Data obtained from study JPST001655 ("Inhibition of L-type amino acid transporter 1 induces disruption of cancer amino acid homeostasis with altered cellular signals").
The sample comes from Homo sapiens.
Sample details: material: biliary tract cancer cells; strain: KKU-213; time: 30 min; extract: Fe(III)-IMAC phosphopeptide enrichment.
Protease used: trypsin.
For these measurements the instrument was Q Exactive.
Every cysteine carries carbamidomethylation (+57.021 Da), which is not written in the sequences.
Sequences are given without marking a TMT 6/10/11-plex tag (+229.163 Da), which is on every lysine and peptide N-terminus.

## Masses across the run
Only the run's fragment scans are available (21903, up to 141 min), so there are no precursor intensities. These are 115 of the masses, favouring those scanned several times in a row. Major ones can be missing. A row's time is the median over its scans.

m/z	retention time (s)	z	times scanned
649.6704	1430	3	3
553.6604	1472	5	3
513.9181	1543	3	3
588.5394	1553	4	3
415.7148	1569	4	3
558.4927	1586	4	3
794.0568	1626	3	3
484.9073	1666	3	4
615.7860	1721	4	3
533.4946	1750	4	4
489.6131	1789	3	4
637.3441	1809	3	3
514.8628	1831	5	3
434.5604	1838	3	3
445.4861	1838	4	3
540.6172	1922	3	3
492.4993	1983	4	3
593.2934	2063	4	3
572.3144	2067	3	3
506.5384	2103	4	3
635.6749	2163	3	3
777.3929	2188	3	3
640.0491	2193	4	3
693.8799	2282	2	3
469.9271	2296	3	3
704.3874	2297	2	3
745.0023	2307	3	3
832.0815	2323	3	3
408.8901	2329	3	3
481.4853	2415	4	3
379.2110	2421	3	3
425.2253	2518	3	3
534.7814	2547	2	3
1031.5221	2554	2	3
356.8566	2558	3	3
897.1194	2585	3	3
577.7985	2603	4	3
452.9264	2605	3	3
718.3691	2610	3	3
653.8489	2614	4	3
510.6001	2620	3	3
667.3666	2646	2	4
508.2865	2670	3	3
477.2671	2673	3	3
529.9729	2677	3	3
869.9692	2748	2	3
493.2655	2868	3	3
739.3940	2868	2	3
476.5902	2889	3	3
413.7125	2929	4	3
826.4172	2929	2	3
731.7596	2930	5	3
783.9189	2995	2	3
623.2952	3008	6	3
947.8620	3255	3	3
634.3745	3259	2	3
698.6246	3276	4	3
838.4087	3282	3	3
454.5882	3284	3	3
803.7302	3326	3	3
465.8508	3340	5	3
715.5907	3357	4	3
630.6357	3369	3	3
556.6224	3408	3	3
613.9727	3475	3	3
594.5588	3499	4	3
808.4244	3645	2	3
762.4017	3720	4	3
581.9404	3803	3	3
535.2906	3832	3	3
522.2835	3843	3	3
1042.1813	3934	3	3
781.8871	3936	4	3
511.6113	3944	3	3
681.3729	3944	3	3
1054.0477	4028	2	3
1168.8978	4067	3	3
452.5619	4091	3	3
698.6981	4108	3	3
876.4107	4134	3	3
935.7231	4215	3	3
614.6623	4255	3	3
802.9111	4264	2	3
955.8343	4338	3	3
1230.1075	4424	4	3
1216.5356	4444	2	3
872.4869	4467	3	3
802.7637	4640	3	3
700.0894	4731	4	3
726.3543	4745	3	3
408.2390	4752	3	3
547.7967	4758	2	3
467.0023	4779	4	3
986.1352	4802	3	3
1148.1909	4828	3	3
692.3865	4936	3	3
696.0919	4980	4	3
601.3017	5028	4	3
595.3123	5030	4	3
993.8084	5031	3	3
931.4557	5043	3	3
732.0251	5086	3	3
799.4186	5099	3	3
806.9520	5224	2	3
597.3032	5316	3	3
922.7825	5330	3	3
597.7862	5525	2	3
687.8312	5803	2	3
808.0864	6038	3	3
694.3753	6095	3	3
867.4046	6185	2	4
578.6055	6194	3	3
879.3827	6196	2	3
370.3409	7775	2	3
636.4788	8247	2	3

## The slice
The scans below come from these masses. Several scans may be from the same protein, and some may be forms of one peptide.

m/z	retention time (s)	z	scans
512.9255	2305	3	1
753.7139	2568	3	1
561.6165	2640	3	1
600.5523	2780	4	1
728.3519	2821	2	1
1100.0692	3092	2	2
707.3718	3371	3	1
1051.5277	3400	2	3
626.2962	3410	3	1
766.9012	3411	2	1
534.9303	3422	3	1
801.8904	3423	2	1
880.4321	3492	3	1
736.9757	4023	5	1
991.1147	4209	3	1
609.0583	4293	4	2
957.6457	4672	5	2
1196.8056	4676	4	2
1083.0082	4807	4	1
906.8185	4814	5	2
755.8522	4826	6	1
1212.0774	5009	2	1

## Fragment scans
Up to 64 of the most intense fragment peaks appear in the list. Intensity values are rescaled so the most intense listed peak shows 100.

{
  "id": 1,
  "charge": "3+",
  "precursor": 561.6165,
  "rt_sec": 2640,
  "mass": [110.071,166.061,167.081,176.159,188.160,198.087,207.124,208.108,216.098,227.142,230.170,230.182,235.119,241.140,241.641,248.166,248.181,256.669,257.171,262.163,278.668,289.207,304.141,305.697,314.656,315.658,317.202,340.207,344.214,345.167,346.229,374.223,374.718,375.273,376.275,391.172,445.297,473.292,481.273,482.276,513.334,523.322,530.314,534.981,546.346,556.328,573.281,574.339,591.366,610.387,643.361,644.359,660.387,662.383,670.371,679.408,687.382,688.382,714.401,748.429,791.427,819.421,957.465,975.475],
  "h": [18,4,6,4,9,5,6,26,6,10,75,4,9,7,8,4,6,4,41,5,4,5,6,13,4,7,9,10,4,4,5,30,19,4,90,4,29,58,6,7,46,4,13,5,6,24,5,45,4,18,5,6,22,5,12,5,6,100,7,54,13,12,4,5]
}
Candidates:
1. SGVTNMSS[+79.9663]PHK (near certain, 98%)
Source protein: TBC1 domain family member 13 (TBC1D13, Q9NVG8)
Fragment ions: {"immonium H": 110.071, "internal TN-H2O": 198.087, "internal PH-CO": 207.124, "internal TN": 216.098, "intact tag": 230.170, "internal PH": 235.119, "y2(2+)": 257.171, "a1": 289.207, "y3(2+)": 305.697, "b1": 317.202, "y4-H3PO4(2+)": 340.207, "a2": 346.229, "b2": 374.223, "y1": 376.275, "a3": 445.297, "b3": 473.292, "y2": 513.334, "a4": 546.346, "b4-H2O": 556.328, "b4": 574.339, "y3": 610.387, "a5": 660.387, "b5-H2O": 670.371, "y4-H3PO4": 679.408, "b5": 688.382, "a6": 791.427, "b6": 819.421, "b8-H3PO4": 975.475}

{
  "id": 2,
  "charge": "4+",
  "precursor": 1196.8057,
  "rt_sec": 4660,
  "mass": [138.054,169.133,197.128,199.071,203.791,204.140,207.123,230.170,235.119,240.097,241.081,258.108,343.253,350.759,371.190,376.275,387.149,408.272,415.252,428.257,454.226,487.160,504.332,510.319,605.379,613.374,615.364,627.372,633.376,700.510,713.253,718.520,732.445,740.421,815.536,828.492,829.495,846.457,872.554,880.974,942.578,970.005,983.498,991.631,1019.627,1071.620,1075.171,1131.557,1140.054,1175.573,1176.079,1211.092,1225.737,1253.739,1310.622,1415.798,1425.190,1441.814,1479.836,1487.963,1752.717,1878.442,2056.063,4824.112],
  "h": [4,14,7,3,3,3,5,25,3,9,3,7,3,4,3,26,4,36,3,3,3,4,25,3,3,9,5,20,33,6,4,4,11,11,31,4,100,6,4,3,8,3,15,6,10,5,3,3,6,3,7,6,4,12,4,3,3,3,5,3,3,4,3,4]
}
Candidates:
1. LKN[+0.9840]GFPHPEPDCNPS[+79.9663]EAAS[+79.9663]EESNSEIEQEIPVEQK (very likely, 90%)
Source protein: Nucleolar RNA helicase 2 (DDX21, Q9NR30)
Fragment ions: {"internal PV-CO": 169.133, "internal PV": 197.128, "internal PH-CO": 207.123, "intact tag": 230.170, "internal PH": 235.119, "internal EQ-H2O": 240.097, "internal EQ": 258.108, "b1": 343.253, "b2(2+)": 350.759, "internal IEQ": 371.190, "y1": 376.275, "internal EQE": 387.149, "b3(2+)": 408.272, "y5(2+)": 415.252, "internal PVEQ": 454.226, "internal PDCN": 487.160, "y2": 504.332, "b5(2+)": 510.319, "y3-H2O": 615.364, "b7(2+)": 627.372, "y3": 633.376, "b2": 700.510, "internal PEPDCN": 713.253, "y4": 732.445, "b9(2+)": 740.421, "b3": 815.536, "y5": 829.495, "b11(2+)": 846.457, "b4": 872.554, "y6": 942.578, "b13(2+)": 983.498, "a5": 991.631, "b5": 1019.627, "y7": 1071.620, "a7": 1225.737, "b7": 1253.739, "y10": 1441.814, "b9": 1479.836}

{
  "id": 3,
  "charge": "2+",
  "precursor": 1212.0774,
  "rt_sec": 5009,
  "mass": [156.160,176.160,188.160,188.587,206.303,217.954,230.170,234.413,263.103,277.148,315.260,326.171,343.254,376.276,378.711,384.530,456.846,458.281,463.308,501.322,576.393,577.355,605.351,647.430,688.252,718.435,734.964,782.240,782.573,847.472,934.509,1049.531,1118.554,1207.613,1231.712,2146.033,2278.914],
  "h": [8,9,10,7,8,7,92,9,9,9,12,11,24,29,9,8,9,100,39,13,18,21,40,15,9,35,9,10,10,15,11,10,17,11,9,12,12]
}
Candidates:
1. LDFIESDS[+79.9663]PCSSEALSK (near certain, 98%)
Source protein: Eukaryotic translation initiation factor 4 gamma 3 (EIF4G3, O43432)
Fragment ions: {"intact tag": 230.170, "internal DF": 263.103, "a1": 315.260, "b1": 343.254, "y1": 376.276, "b2": 458.281, "y2": 463.308, "y3": 576.393, "a3": 577.355, "b3": 605.351, "y4": 647.430, "b4": 718.435, "b5": 847.472, "b6": 934.509, "b7": 1049.531, "b8-H3PO4": 1118.554, "y9": 1207.613}

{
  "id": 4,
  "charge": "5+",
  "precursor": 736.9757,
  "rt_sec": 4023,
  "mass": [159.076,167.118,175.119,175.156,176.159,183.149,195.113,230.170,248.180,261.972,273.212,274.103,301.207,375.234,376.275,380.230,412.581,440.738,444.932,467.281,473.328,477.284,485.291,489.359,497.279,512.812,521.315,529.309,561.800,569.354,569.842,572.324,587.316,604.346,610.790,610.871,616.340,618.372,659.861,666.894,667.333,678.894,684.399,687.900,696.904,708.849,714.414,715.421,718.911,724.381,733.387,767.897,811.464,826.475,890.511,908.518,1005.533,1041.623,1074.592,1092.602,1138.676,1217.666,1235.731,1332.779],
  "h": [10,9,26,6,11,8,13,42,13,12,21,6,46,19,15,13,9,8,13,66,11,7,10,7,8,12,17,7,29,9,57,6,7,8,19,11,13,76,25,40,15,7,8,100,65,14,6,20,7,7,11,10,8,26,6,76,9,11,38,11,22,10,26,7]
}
Candidates:
1. S[+79.9663]KGS[+79.9663]LEITESQSADAEPPPPPKPDLSR (near certain, 99%)
Source protein: Palmitoyltransferase ZDHHC5 (ZDHHC5, Q9C0B5)
Fragment ions: {"y1": 175.119, "intact tag": 230.170, "internal SAD": 274.103, "y3": 375.234, "y8(3+)": 380.230, "y9(3+)": 412.581, "b4-H3PO4(2+)": 440.738, "y10(3+)": 444.932, "y11(3+)": 477.284, "b5-H3PO4(2+)": 497.279, "y7(2+)": 521.315, "b6-H3PO4(2+)": 561.800, "y8(2+)": 569.842, "y5": 587.316, "b6(2+)": 610.790, "y9(2+)": 618.372, "y10(2+)": 666.894, "b7(2+)": 667.333, "b8-H2O(2+)": 708.849, "y11(2+)": 715.421, "b9-H3PO4(2+)": 733.387, "y7": 1041.623, "y8": 1138.676, "y9": 1235.731, "y10": 1332.779}

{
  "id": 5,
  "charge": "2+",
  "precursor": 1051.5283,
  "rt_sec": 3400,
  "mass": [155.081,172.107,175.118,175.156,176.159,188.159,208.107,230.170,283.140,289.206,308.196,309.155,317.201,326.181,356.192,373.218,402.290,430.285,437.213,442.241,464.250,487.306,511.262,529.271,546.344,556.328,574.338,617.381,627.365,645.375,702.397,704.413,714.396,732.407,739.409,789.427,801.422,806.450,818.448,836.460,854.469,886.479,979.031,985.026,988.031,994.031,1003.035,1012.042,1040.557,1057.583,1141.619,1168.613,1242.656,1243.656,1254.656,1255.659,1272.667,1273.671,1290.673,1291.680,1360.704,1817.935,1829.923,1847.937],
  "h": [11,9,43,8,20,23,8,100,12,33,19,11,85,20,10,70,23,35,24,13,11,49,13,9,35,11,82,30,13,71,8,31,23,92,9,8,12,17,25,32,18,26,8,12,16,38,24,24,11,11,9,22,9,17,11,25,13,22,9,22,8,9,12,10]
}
Candidates:
1. SLGSASPGPGQPPLSS[+79.9663]PTR (very likely, 95%)
Source protein: Palmitoyltransferase ZDHHC5 (ZDHHC5, Q9C0B5)
Fragment ions: {"internal PG": 155.081, "y1": 175.118, "intact tag": 230.170, "internal PGQ": 283.140, "a1": 289.206, "internal PPL": 308.196, "internal PGPG": 309.155, "b1": 317.201, "y3-NH3": 356.192, "y3": 373.218, "a2": 402.290, "b2": 430.285, "internal PGPGQ": 437.213, "y4-H3PO4": 442.241, "b3": 487.306, "y5-H3PO4": 529.271, "a4": 546.344, "b4-H2O": 556.328, "b4": 574.338, "a5": 617.381, "b5-H2O": 627.365, "b5": 645.375, "a6": 704.413, "b6-H2O": 714.396, "b6": 732.407, "y7-H3PO4": 739.409, "y8-H3PO4": 836.460, "b8": 886.479, "b10": 1040.557, "b11": 1168.613, "y13-H3PO4": 1272.667}

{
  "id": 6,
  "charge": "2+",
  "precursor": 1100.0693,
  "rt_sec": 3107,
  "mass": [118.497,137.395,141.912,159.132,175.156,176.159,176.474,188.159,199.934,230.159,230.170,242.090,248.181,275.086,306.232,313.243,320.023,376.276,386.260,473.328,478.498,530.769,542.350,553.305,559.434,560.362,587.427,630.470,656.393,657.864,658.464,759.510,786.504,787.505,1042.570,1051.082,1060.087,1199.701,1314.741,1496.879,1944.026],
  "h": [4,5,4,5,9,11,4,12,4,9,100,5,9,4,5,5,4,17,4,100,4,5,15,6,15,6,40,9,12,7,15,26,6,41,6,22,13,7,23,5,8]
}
Candidates:
1. KAEPSEVDMNS[+79.9663]PK (near certain, 99%)
Source protein: Nucleolar RNA helicase 2 (DDX21, Q9NR30)
Fragment ions: {"intact tag": 230.170, "y1": 376.276, "y2": 473.328, "y3-H3PO4": 542.350, "a1": 559.434, "b1": 587.427, "a2": 630.470, "y4-H3PO4": 656.393, "b8(2+)": 657.864, "b2": 658.464, "a3": 759.510, "b3": 787.505, "precursor-H3PO4(2+)": 1051.082, "b7": 1199.701}

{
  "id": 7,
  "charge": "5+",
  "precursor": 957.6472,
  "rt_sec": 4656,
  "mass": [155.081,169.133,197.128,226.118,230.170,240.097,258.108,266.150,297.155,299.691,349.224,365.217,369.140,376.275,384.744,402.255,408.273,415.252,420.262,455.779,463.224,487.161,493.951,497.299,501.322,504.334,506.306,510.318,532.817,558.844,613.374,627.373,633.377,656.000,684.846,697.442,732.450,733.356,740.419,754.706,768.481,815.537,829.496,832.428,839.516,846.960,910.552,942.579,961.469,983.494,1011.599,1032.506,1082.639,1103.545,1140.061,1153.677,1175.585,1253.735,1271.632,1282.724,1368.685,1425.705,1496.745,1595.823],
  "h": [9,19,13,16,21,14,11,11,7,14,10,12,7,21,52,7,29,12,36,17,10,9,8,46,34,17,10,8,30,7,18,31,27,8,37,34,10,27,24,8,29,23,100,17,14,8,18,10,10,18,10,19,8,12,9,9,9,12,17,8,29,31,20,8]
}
Same neutral mass as scan 2, in a different charge state and at about the same time. A modification may sit on another residue here, which would move the fragments between the two sites. Shared peaks include that scan's b13(2+), y1, y2, y3, y4, y5, y5(2+) and y6.
Candidates:
1. LKN[+0.9840]GFPHPEPDCNPS[+79.9663]EAASEESNS[+79.9663]EIEQEIPVEQK (very likely, 90%)
Source protein: Nucleolar RNA helicase 2 (DDX21, Q9NR30)
Fragment ions: {"intact tag": 230.170, "y1": 376.275, "b3(2+)": 408.273, "y5(2+)": 415.252, "internal PDCN": 487.161, "b9(3+)": 493.951, "y2": 504.334, "b5(2+)": 510.318, "b6(2+)": 558.844, "b7(2+)": 627.373, "y3": 633.377, "b13(3+)": 656.000, "y4": 732.450, "b9(2+)": 740.419, "b3": 815.537, "y5": 829.496, "y6": 942.579, "b13(2+)": 983.494, "b7": 1253.735}

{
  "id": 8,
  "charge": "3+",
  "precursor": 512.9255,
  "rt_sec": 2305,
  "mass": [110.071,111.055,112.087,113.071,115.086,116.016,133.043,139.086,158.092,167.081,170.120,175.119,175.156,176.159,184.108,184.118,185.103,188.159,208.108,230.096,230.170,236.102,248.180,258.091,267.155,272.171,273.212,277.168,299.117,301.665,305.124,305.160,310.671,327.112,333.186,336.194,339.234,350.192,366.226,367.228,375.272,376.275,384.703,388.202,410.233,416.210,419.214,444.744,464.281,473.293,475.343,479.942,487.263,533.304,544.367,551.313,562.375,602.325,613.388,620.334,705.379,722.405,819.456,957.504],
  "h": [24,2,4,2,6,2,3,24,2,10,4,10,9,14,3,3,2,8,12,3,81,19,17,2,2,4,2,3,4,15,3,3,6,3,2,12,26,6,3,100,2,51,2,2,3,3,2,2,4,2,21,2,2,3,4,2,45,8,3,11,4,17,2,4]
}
Candidates:
1. HPSS[+79.9663]PCSVK (very likely, 95%)
Source protein: Isoform 2 of Bromodomain-containing protein 1 (BRD1, O95696-2) (or a close relative)
Fragment ions: {"immonium H": 110.071, "immonium C(cam)": 133.043, "b1(2+)": 184.118, "internal PC-CO": 230.096, "intact tag": 230.170, "internal PC": 258.091, "b3-H2O(2+)": 267.155, "b4-H3PO4(2+)": 310.671, "a1": 339.234, "b1": 367.228, "y1": 376.275, "y5(2+)": 410.233, "y6-H3PO4(2+)": 444.744, "b2": 464.281, "y2": 475.343, "b3-H2O": 533.304, "y3-H2O": 544.367, "b3": 551.313, "y3": 562.375, "b4-H3PO4": 620.334, "y4-NH3": 705.379, "y4": 722.405, "y5": 819.456}

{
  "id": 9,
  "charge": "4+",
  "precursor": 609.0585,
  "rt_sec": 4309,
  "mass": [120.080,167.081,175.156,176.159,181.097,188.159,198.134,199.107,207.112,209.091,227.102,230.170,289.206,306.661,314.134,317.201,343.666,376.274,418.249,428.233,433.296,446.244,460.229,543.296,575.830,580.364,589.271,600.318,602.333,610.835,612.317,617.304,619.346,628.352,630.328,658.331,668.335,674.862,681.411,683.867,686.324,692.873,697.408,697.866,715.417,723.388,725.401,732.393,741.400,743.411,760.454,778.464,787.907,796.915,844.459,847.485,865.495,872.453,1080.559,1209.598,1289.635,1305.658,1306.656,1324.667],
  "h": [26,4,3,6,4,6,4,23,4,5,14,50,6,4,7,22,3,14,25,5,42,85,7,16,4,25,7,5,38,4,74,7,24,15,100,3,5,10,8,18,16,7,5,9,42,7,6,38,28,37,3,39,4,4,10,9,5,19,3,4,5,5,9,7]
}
Candidates:
1. SEPSLEPESFRS[+79.9663]PTFGK (very likely, 85%)
2. SEPSLEPES[+79.9663]FRSPTFGK (long shot, 10%)
These differ only in where the modification sits.
Source protein: Palmitoyltransferase ZDHHC5 (ZDHHC5, Q9C0B5)
Fragment ions under the best match: {"immonium F": 120.080, "internal PT-H2O": 181.097, "internal PT": 199.107, "internal EP-H2O": 209.091, "internal EP": 227.102, "intact tag": 230.170, "a1": 289.206, "internal EPS": 314.134, "b1": 317.201, "y1": 376.274, "a2": 418.249, "b2-H2O": 428.233, "y2": 433.296, "b2": 446.244, "b3": 543.296, "y8-H3PO4(2+)": 575.830, "y3": 580.364, "a4": 602.333, "b4-H2O": 612.317, "internal PESFR": 617.304, "y9-H3PO4(2+)": 619.346, "b4": 630.328, "y9(2+)": 668.335, "y4": 681.411, "y10-H3PO4(2+)": 683.867, "a5": 715.417, "b5-H2O": 725.401, "y11-H3PO4(2+)": 732.393, "b5": 743.411, "y5-H2O": 760.454, "y5": 778.464, "y12-H3PO4(2+)": 796.915, "a6": 844.459, "y6-H3PO4": 847.485, "b6": 872.453}

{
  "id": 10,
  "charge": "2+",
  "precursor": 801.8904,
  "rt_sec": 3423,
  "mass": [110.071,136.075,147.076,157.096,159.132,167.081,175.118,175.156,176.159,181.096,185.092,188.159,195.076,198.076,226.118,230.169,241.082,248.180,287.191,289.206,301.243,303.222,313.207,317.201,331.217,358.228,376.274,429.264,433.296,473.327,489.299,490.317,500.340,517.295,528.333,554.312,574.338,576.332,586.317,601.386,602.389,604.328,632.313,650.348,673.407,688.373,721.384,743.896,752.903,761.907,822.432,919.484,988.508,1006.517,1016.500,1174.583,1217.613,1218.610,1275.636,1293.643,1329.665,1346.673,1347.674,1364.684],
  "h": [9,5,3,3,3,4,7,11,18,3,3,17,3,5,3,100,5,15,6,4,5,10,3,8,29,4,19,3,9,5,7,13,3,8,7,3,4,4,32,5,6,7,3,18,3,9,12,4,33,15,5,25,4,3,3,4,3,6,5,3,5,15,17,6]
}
Candidates:
1. TWS[+79.9663]PTACGGK (near certain, 99%)
Source protein: SH2 domain-containing adapter protein B (SHB, Q15464)
Fragment ions: {"intact tag": 230.169, "a1": 303.222, "b1": 331.217, "y1": 376.274, "y2": 433.296, "a2": 489.299, "y3": 490.317, "b2": 517.295, "b3-H3PO4": 586.317, "y4": 650.348, "y5": 721.384, "precursor-H3PO4(2+)": 752.903, "y6": 822.432, "y7": 919.484, "y8-H3PO4": 988.508, "y9-H3PO4": 1174.583}

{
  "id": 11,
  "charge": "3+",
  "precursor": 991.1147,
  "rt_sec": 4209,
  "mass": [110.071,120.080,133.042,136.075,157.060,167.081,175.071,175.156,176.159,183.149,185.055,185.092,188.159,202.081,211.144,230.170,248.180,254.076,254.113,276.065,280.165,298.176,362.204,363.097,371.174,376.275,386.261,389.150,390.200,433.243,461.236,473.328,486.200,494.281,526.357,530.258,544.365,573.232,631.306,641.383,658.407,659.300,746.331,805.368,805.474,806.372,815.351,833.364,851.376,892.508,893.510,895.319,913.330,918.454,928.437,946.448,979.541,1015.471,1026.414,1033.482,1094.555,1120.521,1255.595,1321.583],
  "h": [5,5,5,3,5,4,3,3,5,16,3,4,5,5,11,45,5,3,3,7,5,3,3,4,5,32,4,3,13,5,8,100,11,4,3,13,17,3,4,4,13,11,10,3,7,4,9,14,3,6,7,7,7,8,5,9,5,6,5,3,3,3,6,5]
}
Candidates:
1. CAS[+79.9663]ESSISSSNSPLCDSSFNAPK with an M+1 precursor (very likely, 95%)
Source protein: Isoform 2 of Bromodomain-containing protein 1 (BRD1, O95696-2) (or a close relative)
Fragment ions: {"immonium F": 120.080, "immonium C(cam)": 133.042, "internal SS-H2O": 157.060, "internal SP-H2O": 167.081, "internal SS": 175.071, "internal PL-CO": 183.149, "internal SP": 185.092, "internal SN": 202.081, "internal PL": 211.144, "intact tag": 230.170, "internal CD": 276.065, "internal SPL-H2O": 280.165, "internal SPL": 298.176, "a1": 362.204, "internal CDS": 363.097, "internal PLC": 371.174, "y1": 376.275, "internal LCD": 389.150, "b1": 390.200, "a2": 433.243, "b2": 461.236, "y2": 473.328, "internal PLCD": 486.200, "y3-H2O": 526.357, "b3-H3PO4": 530.258, "y3": 544.365, "internal PLCDS": 573.232, "y4-NH3": 641.383, "y4": 658.407, "b4-H3PO4": 659.300, "b5-H3PO4": 746.331, "y5": 805.474, "b6-H3PO4": 833.364, "y6": 892.508, "y6 M+1": 893.510, "b6-H2O": 913.330, "b7-H3PO4": 946.448, "y7": 979.541, "b7-H2O": 1026.414, "b8-H3PO4": 1033.482, "b9-H3PO4": 1120.521, "b11-H3PO4": 1321.583}

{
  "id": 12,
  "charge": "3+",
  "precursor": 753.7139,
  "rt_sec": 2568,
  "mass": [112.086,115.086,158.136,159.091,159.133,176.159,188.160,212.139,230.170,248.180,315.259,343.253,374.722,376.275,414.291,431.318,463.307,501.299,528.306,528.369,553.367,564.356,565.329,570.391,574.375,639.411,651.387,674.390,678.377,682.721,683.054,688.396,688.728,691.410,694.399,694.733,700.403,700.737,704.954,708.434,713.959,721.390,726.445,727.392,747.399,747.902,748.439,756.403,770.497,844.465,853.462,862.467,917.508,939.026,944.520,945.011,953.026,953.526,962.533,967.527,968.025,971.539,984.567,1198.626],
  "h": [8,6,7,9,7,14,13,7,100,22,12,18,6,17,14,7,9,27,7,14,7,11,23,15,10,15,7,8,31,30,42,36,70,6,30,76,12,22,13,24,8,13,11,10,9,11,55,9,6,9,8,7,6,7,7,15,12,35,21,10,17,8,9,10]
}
Candidates:
1. LARS[+79.9663]S[+79.9663]PEQPRPSTSK (near certain, 99%)
Source protein: Protein PML (PML, P29590)
Fragment ions: {"immonium R-NH3": 112.086, "intact tag": 230.170, "a1": 315.259, "b1": 343.253, "y5(2+)": 374.722, "y1": 376.275, "b2": 414.291, "y2": 463.307, "y7(2+)": 501.299, "b3-NH3": 553.367, "y3": 564.356, "y8(2+)": 565.329, "b3": 570.391, "b4-H3PO4": 639.411, "y4": 651.387, "y10(2+)": 678.377, "y5": 748.439, "y7-NH3": 984.567}

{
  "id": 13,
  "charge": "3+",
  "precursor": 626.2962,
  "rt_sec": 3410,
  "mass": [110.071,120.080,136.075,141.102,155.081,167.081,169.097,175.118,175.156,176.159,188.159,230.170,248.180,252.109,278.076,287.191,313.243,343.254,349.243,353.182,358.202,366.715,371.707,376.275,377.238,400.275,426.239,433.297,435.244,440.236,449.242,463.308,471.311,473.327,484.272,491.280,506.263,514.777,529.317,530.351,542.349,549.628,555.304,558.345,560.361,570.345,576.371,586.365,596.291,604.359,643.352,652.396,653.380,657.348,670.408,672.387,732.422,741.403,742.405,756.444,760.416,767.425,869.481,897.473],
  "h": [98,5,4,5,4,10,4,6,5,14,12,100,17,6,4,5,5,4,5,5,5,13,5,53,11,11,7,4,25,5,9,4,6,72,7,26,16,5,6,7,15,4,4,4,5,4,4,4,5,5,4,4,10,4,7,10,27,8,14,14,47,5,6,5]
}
Candidates:
1. FNIS[+79.9663]SHNQS[+79.9663]PK (toss-up, 55%)
2. FNISS[+79.9663]HNQS[+79.9663]PK (toss-up, 45%)
These differ only in where the modification sits.
Source protein: Anaphase-promoting complex subunit 1 (ANAPC1, Q9H1A4)
Fragment ions under the best match: {"immonium H": 110.071, "immonium F": 120.080, "intact tag": 230.170, "internal HN": 252.109, "a1": 349.243, "y1": 376.275, "b1": 377.238, "b6-H3PO4(2+)": 449.242, "y2": 473.327, "b2": 491.280, "b7-H3PO4(2+)": 506.263, "y3-H3PO4": 542.349, "a3": 576.371, "b3": 604.359, "y4-H3PO4": 670.408, "b5-H3PO4": 760.416, "b6-H3PO4": 897.473}

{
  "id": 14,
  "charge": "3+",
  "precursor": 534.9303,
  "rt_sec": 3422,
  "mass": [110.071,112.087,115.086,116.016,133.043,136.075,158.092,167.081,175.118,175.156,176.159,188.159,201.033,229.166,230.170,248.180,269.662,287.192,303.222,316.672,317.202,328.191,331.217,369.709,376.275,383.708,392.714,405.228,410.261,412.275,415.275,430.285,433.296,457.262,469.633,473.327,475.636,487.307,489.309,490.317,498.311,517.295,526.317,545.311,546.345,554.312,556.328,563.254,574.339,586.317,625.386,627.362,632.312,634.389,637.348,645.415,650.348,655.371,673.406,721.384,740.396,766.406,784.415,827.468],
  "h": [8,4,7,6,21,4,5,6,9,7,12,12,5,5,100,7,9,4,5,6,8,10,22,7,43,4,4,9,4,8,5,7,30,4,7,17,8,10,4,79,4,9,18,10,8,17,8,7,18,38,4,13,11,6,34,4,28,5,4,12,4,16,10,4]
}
Same neutral mass as scan 10, in a different charge state and at about the same time. Recurring here: that scan's b1, b2, y1, y2, y3, y4 and y5.
Candidates:
1. TWS[+79.9663]PTACGGK (near certain, 98%)
Source protein: SH2 domain-containing adapter protein B (SHB, Q15464)
Fragment ions: {"immonium C(cam)": 133.043, "intact tag": 230.170, "a1": 303.222, "b1": 331.217, "y1": 376.275, "y2": 433.296, "y3": 490.317, "b2": 517.295, "b3-H3PO4": 586.317, "y4": 650.348, "y5": 721.384, "b5-H3PO4": 784.415}

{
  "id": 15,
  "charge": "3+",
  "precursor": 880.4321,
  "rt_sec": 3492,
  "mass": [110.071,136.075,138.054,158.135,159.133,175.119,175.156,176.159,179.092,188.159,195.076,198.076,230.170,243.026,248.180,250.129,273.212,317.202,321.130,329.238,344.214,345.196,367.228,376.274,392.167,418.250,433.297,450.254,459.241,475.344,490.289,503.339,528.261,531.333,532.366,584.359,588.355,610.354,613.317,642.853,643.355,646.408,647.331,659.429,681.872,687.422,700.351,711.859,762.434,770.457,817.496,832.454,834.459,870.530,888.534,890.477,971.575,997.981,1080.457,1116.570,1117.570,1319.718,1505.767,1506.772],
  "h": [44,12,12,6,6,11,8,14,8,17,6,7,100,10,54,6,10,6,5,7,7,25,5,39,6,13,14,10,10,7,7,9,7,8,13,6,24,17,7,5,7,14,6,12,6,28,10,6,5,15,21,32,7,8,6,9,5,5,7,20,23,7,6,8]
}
Candidates:
1. STIGVM[+15.9949]VTAS[+79.9663]HNPEEDNGVK (toss-up, 50%)
2. STIGVM[+15.9949]VT[+79.9663]ASHNPEEDNGVK (toss-up, 45%)
These differ only in where the modification sits.
Source protein: Phosphoacetylglucosamine mutase (PGM3, O95394)
Fragment ions under the best match: {"immonium H": 110.071, "intact tag": 230.170, "b1": 317.202, "y1": 376.274, "b2": 418.250, "y2": 475.344, "a3": 503.339, "b3": 531.333, "y3": 532.366, "b4": 588.355, "y4": 646.408, "a5": 659.429, "b5": 687.422, "b6-CH4SO": 770.457, "b6": 834.459, "y6": 890.477, "y8": 1116.570, "y8 M+1": 1117.570}

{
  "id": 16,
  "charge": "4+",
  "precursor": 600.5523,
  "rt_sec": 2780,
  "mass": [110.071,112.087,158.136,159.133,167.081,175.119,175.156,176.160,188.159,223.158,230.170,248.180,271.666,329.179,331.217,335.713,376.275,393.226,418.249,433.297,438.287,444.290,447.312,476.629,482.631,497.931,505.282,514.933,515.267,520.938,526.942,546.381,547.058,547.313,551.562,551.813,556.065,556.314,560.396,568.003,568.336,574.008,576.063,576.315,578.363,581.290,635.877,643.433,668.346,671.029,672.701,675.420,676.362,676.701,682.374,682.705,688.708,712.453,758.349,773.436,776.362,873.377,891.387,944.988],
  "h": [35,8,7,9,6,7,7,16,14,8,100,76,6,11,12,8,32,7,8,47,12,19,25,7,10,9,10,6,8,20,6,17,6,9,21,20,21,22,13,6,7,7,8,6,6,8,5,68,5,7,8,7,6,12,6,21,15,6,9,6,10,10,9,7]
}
Candidates:
1. TSSS[+79.9663]SDDSKRS[+79.9663]PLGK (toss-up, 45%)
2. TSSSS[+79.9663]DDSKRS[+79.9663]PLGK (toss-up, 40%)
3. TSSSSDDS[+79.9663]KRS[+79.9663]PLGK (long shot, 10%)
These differ only in where the modification sits.
Source protein: Palmitoyltransferase ZDHHC5 (ZDHHC5, Q9C0B5)
Fragment ions under the best match: {"immonium R-NH3": 112.087, "intact tag": 230.170, "b1": 331.217, "y1": 376.275, "b2": 418.249, "y2": 433.297, "b3": 505.282, "y3": 546.381, "y4": 643.433, "b9-H3PO4(2+)": 668.346, "y5-H3PO4": 712.453, "b6-H3PO4": 776.362, "b7-H3PO4": 891.387}

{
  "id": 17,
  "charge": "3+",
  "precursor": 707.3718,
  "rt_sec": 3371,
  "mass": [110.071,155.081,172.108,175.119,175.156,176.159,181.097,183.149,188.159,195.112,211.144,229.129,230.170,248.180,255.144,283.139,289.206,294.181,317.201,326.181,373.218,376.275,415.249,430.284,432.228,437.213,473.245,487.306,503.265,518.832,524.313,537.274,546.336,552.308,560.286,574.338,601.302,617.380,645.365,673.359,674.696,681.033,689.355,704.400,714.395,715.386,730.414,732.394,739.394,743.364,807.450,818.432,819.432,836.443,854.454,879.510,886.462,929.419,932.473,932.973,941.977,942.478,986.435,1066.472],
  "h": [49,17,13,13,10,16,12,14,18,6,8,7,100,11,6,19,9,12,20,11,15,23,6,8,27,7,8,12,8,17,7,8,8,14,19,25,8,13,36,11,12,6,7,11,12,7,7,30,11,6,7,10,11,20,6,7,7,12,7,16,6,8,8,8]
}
Candidates:
1. SDAGLES[+79.9663]DTAMKK (very likely, 95%)
2. SDAGLESDT[+79.9663]AMKK (long shot, 5%)
These differ only in where the modification sits.
Source protein: Nucleolar RNA helicase 2 (DDX21, Q9NR30)
Fragment ions under the best match: {"intact tag": 230.170, "a1": 289.206, "b1": 317.201, "y1": 376.275, "b2": 432.228, "b3": 503.265, "y5(2+)": 518.832, "b4": 560.286}

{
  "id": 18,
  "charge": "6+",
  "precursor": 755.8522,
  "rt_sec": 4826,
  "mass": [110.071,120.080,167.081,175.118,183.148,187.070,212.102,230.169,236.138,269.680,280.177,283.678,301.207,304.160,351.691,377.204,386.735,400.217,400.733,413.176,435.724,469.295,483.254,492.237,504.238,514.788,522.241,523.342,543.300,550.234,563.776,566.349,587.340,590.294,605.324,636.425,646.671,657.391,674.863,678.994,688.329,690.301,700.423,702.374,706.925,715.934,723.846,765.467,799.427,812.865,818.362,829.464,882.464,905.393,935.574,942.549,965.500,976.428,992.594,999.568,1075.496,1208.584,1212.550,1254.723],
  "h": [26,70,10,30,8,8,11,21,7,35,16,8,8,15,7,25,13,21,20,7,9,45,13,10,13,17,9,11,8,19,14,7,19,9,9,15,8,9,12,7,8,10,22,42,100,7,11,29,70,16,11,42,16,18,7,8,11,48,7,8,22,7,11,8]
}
Candidates:
1. AVS[+79.9663]PPHLDGPPS[+79.9663]PRS[+79.9663]PVIGSEVFLPNSNHVASGAGEAEER (toss-up, 55%)
2. AVS[+79.9663]PPHLDGPPS[+79.9663]PRSPVIGS[+79.9663]EVFLPNSNHVASGAGEAEER (long shot, 15%)
3. AVS[+79.9663]PPHLDGPPSPRS[+79.9663]PVIGS[+79.9663]EVFLPNSNHVASGAGEAEER (long shot, 10%)
These differ only in where the modification sits.
Source protein: Protein PML (PML, P29590)
Fragment ions under the best match: {"immonium H": 110.071, "immonium F": 120.080, "y1": 175.118, "intact tag": 230.169, "b1": 301.207, "y2": 304.160, "b6-H3PO4(2+)": 400.733, "internal PNSN": 413.176, "b3-H3PO4": 469.295, "y4": 504.238, "b8-H3PO4(2+)": 514.788, "b9-H3PO4(2+)": 543.300, "internal PNSNH": 550.234, "b8(2+)": 563.776, "b4-H3PO4": 566.349, "y6": 690.301, "b12-H3PO4(2+)": 723.846, "y16(2+)": 812.865, "y8": 818.362, "y9": 905.393, "y10": 976.428, "y11": 1075.496, "y12": 1212.550}

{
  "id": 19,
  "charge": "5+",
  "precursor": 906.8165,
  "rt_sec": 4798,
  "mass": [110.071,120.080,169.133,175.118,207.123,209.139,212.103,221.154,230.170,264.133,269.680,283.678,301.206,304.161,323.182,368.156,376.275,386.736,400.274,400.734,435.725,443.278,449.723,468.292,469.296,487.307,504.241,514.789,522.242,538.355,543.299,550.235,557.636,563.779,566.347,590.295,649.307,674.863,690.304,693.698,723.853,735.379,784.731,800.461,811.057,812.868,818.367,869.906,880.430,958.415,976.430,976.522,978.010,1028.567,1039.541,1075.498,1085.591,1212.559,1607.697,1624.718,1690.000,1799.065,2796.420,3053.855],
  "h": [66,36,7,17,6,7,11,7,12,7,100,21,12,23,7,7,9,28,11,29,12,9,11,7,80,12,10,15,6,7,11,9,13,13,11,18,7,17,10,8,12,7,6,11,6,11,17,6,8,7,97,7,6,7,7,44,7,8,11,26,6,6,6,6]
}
Candidates:
1. AVS[+79.9663]PPHLDGPPS[+79.9663]PRS[+79.9663]PVIGSEVFLPNSNHVASGAGEAEER (toss-up, 60%)
2. AVS[+79.9663]PPHLDGPPS[+79.9663]PRSPVIGS[+79.9663]EVFLPNSNHVASGAGEAEER (long shot, 15%)
These differ only in where the modification sits.
Source protein: Protein PML (PML, P29590), if the peptide is right
Fragment ions under the best match: {"immonium H": 110.071, "immonium F": 120.080, "y1": 175.118, "internal PN": 212.103, "intact tag": 230.170, "b1": 301.206, "y2": 304.161, "b2": 400.274, "b6-H3PO4(2+)": 400.734, "b6(2+)": 449.723, "b3-H3PO4": 469.296, "y4": 504.241, "b8-H3PO4(2+)": 514.789, "b9-H3PO4(2+)": 543.299, "internal PNSNH": 550.235, "b8(2+)": 563.779, "b4-H3PO4": 566.347, "internal PNSNHV": 649.307, "y6": 690.304, "b12-H3PO4(2+)": 723.853, "b6-H3PO4": 800.461, "y16(2+)": 812.868, "y8": 818.367, "b6-H2O": 880.430, "y10-H2O": 958.415, "y10": 976.430, "b8-H3PO4": 1028.567, "y11": 1075.498, "b9-H3PO4": 1085.591, "y12": 1212.559, "y16-NH3": 1607.697, "y16": 1624.718}

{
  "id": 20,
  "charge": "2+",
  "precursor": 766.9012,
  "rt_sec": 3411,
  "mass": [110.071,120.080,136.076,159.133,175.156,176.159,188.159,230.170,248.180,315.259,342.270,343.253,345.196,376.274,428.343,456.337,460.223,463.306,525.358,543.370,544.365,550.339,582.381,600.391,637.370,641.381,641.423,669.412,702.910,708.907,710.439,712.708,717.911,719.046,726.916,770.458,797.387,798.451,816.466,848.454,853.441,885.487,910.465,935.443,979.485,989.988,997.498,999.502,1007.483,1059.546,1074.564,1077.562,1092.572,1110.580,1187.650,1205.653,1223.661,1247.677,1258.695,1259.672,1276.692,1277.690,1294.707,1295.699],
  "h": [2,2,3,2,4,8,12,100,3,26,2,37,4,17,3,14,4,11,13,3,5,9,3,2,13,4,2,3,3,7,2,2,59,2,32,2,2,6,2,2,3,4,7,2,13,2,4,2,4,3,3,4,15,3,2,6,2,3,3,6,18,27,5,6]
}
Candidates:
1. LLS[+79.9663]GSESSSK (very likely, 90%)
2. LLSGS[+79.9663]ESSSK (long shot, 5%)
These differ only in where the modification sits.
Source protein: Protein FAM133B (FAM133B, Q5BKY9)
Fragment ions under the best match: {"intact tag": 230.170, "a1": 315.259, "b1": 343.253, "y1": 376.274, "a2": 428.343, "b2": 456.337, "y2": 463.306, "b3-H3PO4": 525.358, "y3": 550.339, "b4-H3PO4": 582.381, "y4": 637.370, "b5-H3PO4": 669.412, "precursor-H3PO4(2+)": 717.911, "b6-H3PO4": 798.451, "y6": 853.441, "b7-H3PO4": 885.487, "y7": 910.465, "y8-H3PO4": 979.485, "b9-H3PO4": 1059.546, "y9-H3PO4": 1092.572}

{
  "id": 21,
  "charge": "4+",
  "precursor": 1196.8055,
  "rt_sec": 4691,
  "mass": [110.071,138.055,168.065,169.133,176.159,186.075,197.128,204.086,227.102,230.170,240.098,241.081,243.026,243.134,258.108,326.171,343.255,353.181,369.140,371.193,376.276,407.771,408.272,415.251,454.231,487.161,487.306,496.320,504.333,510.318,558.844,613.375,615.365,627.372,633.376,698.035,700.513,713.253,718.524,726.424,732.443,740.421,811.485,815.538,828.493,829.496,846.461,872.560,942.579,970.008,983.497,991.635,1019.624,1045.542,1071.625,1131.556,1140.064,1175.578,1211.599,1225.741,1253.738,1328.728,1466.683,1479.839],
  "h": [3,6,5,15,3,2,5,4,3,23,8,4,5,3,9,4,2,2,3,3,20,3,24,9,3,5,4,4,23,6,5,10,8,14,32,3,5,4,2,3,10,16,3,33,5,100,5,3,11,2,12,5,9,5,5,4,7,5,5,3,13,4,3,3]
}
Same precursor as scan 2. A modification may sit on another residue here, which would move the fragments between the two sites. The peaks in common include scan 2's y1, y2, y3, y4, y5, y5(2+), y6 and y7.
Candidates:
1. LKN[+0.9840]GFPHPEPDCNPS[+79.9663]EAASEESNS[+79.9663]EIEQEIPVEQK (very likely, 90%)
Source protein: Nucleolar RNA helicase 2 (DDX21, Q9NR30)
Fragment ions: {"immonium H": 110.071, "internal PV-CO": 169.133, "internal PV": 197.128, "internal PE": 227.102, "intact tag": 230.170, "internal EQ-H2O": 240.098, "internal EI": 243.134, "internal EQ": 258.108, "internal PVE": 326.171, "b1": 343.255, "internal IEQ-H2O": 353.181, "internal IEQ": 371.193, "y1": 376.276, "b3(2+)": 408.272, "y5(2+)": 415.251, "internal PVEQ": 454.231, "internal PDCN": 487.161, "y2-NH3": 487.306, "y2": 504.333, "b5(2+)": 510.318, "b6(2+)": 558.844, "y3-H2O": 615.365, "b7(2+)": 627.372, "y3": 633.376, "b2": 700.513, "internal PEPDCN": 713.253, "y4": 732.443, "b9(2+)": 740.421, "y5-H2O": 811.485, "b3": 815.538, "y5": 829.496, "b11(2+)": 846.461, "b4": 872.560, "y6": 942.579, "b13(2+)": 983.497, "a5": 991.635, "b5": 1019.624, "y7": 1071.625, "a7": 1225.741, "b7": 1253.738, "y9": 1328.728, "b9": 1479.839}

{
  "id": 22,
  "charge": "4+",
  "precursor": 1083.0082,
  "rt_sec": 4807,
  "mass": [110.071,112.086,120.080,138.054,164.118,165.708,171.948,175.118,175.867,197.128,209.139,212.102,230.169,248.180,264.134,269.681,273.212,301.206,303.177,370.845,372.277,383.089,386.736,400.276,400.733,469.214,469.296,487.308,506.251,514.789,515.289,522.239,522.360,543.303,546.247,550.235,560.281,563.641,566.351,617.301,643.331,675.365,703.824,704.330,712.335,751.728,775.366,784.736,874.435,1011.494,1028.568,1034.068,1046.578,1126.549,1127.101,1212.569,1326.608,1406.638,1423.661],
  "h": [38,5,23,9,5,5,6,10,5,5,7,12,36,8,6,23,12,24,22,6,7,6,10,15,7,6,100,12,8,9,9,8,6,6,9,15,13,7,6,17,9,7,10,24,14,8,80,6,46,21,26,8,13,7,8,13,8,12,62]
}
Candidates:
1. AVS[+79.9663]PPHLDGPPS[+79.9663]PRS[+79.9663]PVIGSEVFLPNSNHVASGAGEAGR (toss-up, 55%)
2. AVS[+79.9663]PPHLDGPPSPRS[+79.9663]PVIGS[+79.9663]EVFLPNSNHVASGAGEAGR (long shot, 15%)
3. AVS[+79.9663]PPHLDGPPS[+79.9663]PRSPVIGS[+79.9663]EVFLPNSNHVASGAGEAGR (long shot, 15%)
These differ only in where the modification sits.
Source protein: a variant or close relative of Protein PML (PML, P29590)
Fragment ions under the best match: {"immonium H": 110.071, "immonium R-NH3": 112.086, "immonium F": 120.080, "y1": 175.118, "internal PV": 197.128, "internal PN": 212.102, "intact tag": 230.169, "a1": 273.212, "b1": 301.206, "y3": 303.177, "a2": 372.277, "b2": 400.276, "b6-H3PO4(2+)": 400.733, "b3-H3PO4": 469.296, "y11(2+)": 506.251, "b8-H3PO4(2+)": 514.789, "b8-H3PO4(2+) M+1": 515.289, "b9-H3PO4(2+)": 543.303, "internal PNSNH": 550.235, "y6": 560.281, "b4-H3PO4": 566.351, "y7": 617.301, "y15-NH3(2+)": 703.824, "y8": 704.330, "y15(2+)": 712.335, "y9": 775.366, "y10": 874.435, "y11": 1011.494, "b8-H3PO4": 1028.568, "b8": 1126.549, "y13": 1212.569, "y14": 1326.608, "y15-NH3": 1406.638, "y15": 1423.661}

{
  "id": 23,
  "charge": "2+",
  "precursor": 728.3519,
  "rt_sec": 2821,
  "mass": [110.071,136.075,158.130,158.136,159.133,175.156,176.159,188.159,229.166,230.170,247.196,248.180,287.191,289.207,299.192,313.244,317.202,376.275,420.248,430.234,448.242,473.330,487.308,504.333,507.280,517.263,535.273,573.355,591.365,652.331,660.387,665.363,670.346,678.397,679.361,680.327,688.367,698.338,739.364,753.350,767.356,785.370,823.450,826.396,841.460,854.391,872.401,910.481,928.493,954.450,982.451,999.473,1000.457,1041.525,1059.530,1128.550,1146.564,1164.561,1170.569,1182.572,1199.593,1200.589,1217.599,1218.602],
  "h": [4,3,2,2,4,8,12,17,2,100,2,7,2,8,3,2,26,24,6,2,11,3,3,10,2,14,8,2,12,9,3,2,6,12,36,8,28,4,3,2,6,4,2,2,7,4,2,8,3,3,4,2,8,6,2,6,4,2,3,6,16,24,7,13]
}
Candidates:
1. SMS[+79.9663]YSSQK (likely, 75%)
2. SMSYS[+79.9663]SQK (long shot, 15%)
3. SMSYSS[+79.9663]QK (long shot, 5%)
These differ only in where the modification sits.
Source protein: Palmitoyltransferase ZDHHC5 (ZDHHC5, Q9C0B5)
Fragment ions under the best match: {"immonium Y": 136.075, "intact tag": 230.170, "a1": 289.207, "b1": 317.202, "y1": 376.275, "a2": 420.248, "b2-H2O": 430.234, "b2": 448.242, "y2-NH3": 487.308, "y2": 504.333, "b3-H3PO4": 517.263, "y3-H2O": 573.355, "y3": 591.365, "y4-H2O": 660.387, "y4": 678.397, "precursor-H3PO4(2+)": 679.361, "b4-H3PO4": 680.327, "b5-H3PO4": 767.356, "y5-H2O": 823.450, "y5": 841.460, "b6-H3PO4": 854.391, "y6-H3PO4": 910.481, "b7-H3PO4": 982.451, "y7-H3PO4": 1041.525}

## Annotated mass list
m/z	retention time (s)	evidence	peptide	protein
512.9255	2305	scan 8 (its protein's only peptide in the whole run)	HPSS[+79.9663]PCSVK	BRD1 (or a close relative) (rests on one peptide)
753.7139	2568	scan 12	LARS[+79.9663]S[+79.9663]PEQPRPSTSK	PML
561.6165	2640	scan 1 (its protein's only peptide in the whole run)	SGVTNMSS[+79.9663]PHK	TBC1D13 (rests on one peptide)
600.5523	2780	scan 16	TSSS[+79.9663]SDDSKRS[+79.9663]PLGK (site uncertain)	ZDHHC5
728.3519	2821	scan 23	SMS[+79.9663]YSSQK (site uncertain)	ZDHHC5
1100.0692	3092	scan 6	KAEPSEVDMNS[+79.9663]PK	DDX21
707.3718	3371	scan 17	SDAGLES[+79.9663]DTAMKK (site uncertain)	DDX21
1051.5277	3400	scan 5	SLGSASPGPGQPPLSS[+79.9663]PTR	ZDHHC5
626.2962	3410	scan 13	FNIS[+79.9663]SHNQS[+79.9663]PK (site uncertain)	ANAPC1
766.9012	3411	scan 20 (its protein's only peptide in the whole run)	LLS[+79.9663]GSESSSK (site uncertain)	FAM133B (rests on one peptide)
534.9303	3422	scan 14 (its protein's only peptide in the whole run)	TWS[+79.9663]PTACGGK	SHB (rests on one peptide)
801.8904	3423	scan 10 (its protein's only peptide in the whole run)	TWS[+79.9663]PTACGGK	SHB (rests on one peptide)
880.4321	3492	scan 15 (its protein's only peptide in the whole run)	STIGVM[+15.9949]VTAS[+79.9663]HNPEEDNGVK (site uncertain)	PGM3 (rests on one peptide)
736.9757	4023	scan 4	S[+79.9663]KGS[+79.9663]LEITESQSADAEPPPPPKPDLSR	ZDHHC5
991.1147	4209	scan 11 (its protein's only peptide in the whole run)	CAS[+79.9663]ESSISSSNSPLCDSSFNAPK with an M+1 precursor	BRD1 (or a close relative) (rests on one peptide)
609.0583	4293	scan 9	SEPSLEPESFRS[+79.9663]PTFGK (site uncertain)	ZDHHC5
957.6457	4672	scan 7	LKN[+0.9840]GFPHPEPDCNPS[+79.9663]EAASEESNS[+79.9663]EIEQEIPVEQK	DDX21
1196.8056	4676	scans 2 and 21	LKN[+0.9840]GFPHPEPDCNPS[+79.9663]EAAS[+79.9663]EESNSEIEQEIPVEQK	DDX21
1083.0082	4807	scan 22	AVS[+79.9663]PPHLDGPPS[+79.9663]PRS[+79.9663]PVIGSEVFLPNSNHVASGAGEAGR (site uncertain)	a variant or close relative of PML
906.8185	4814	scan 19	AVS[+79.9663]PPHLDGPPS[+79.9663]PRS[+79.9663]PVIGSEVFLPNSNHVASGAGEAEER (uncertain)	PML, if the peptide is right
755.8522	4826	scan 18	AVS[+79.9663]PPHLDGPPS[+79.9663]PRS[+79.9663]PVIGSEVFLPNSNHVASGAGEAEER (site uncertain)	PML
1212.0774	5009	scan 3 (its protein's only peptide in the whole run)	LDFIESDS[+79.9663]PCSSEALSK	EIF4G3 (rests on one peptide)

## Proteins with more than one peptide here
- Scans 2, 6, 7, 17 and 21: 3 peptides of Nucleolar RNA helicase 2 (DDX21, Q9NR30). These scans cover residues 7-19, 61-73 and 150-184 of its 783 residues.
- Scans 4, 5, 9, 16 and 23: 5 peptides of Palmitoyltransferase ZDHHC5 (ZDHHC5, Q9C0B5). These scans cover residues 296-322, 398-414, 583-597, 634-641 and 679-697 of its 715 residues.
- Scans 8 and 11: 2 peptides of Isoform 2 of Bromodomain-containing protein 1 (BRD1, O95696-2). These scans cover residues 15-23 and 981-1003 of its 1189 residues. Each could also come from a close relative.
- Scans 12, 18 and 22: 3 peptides of Protein PML (PML, P29590) or of its close relatives. Scan 19 may belong here too.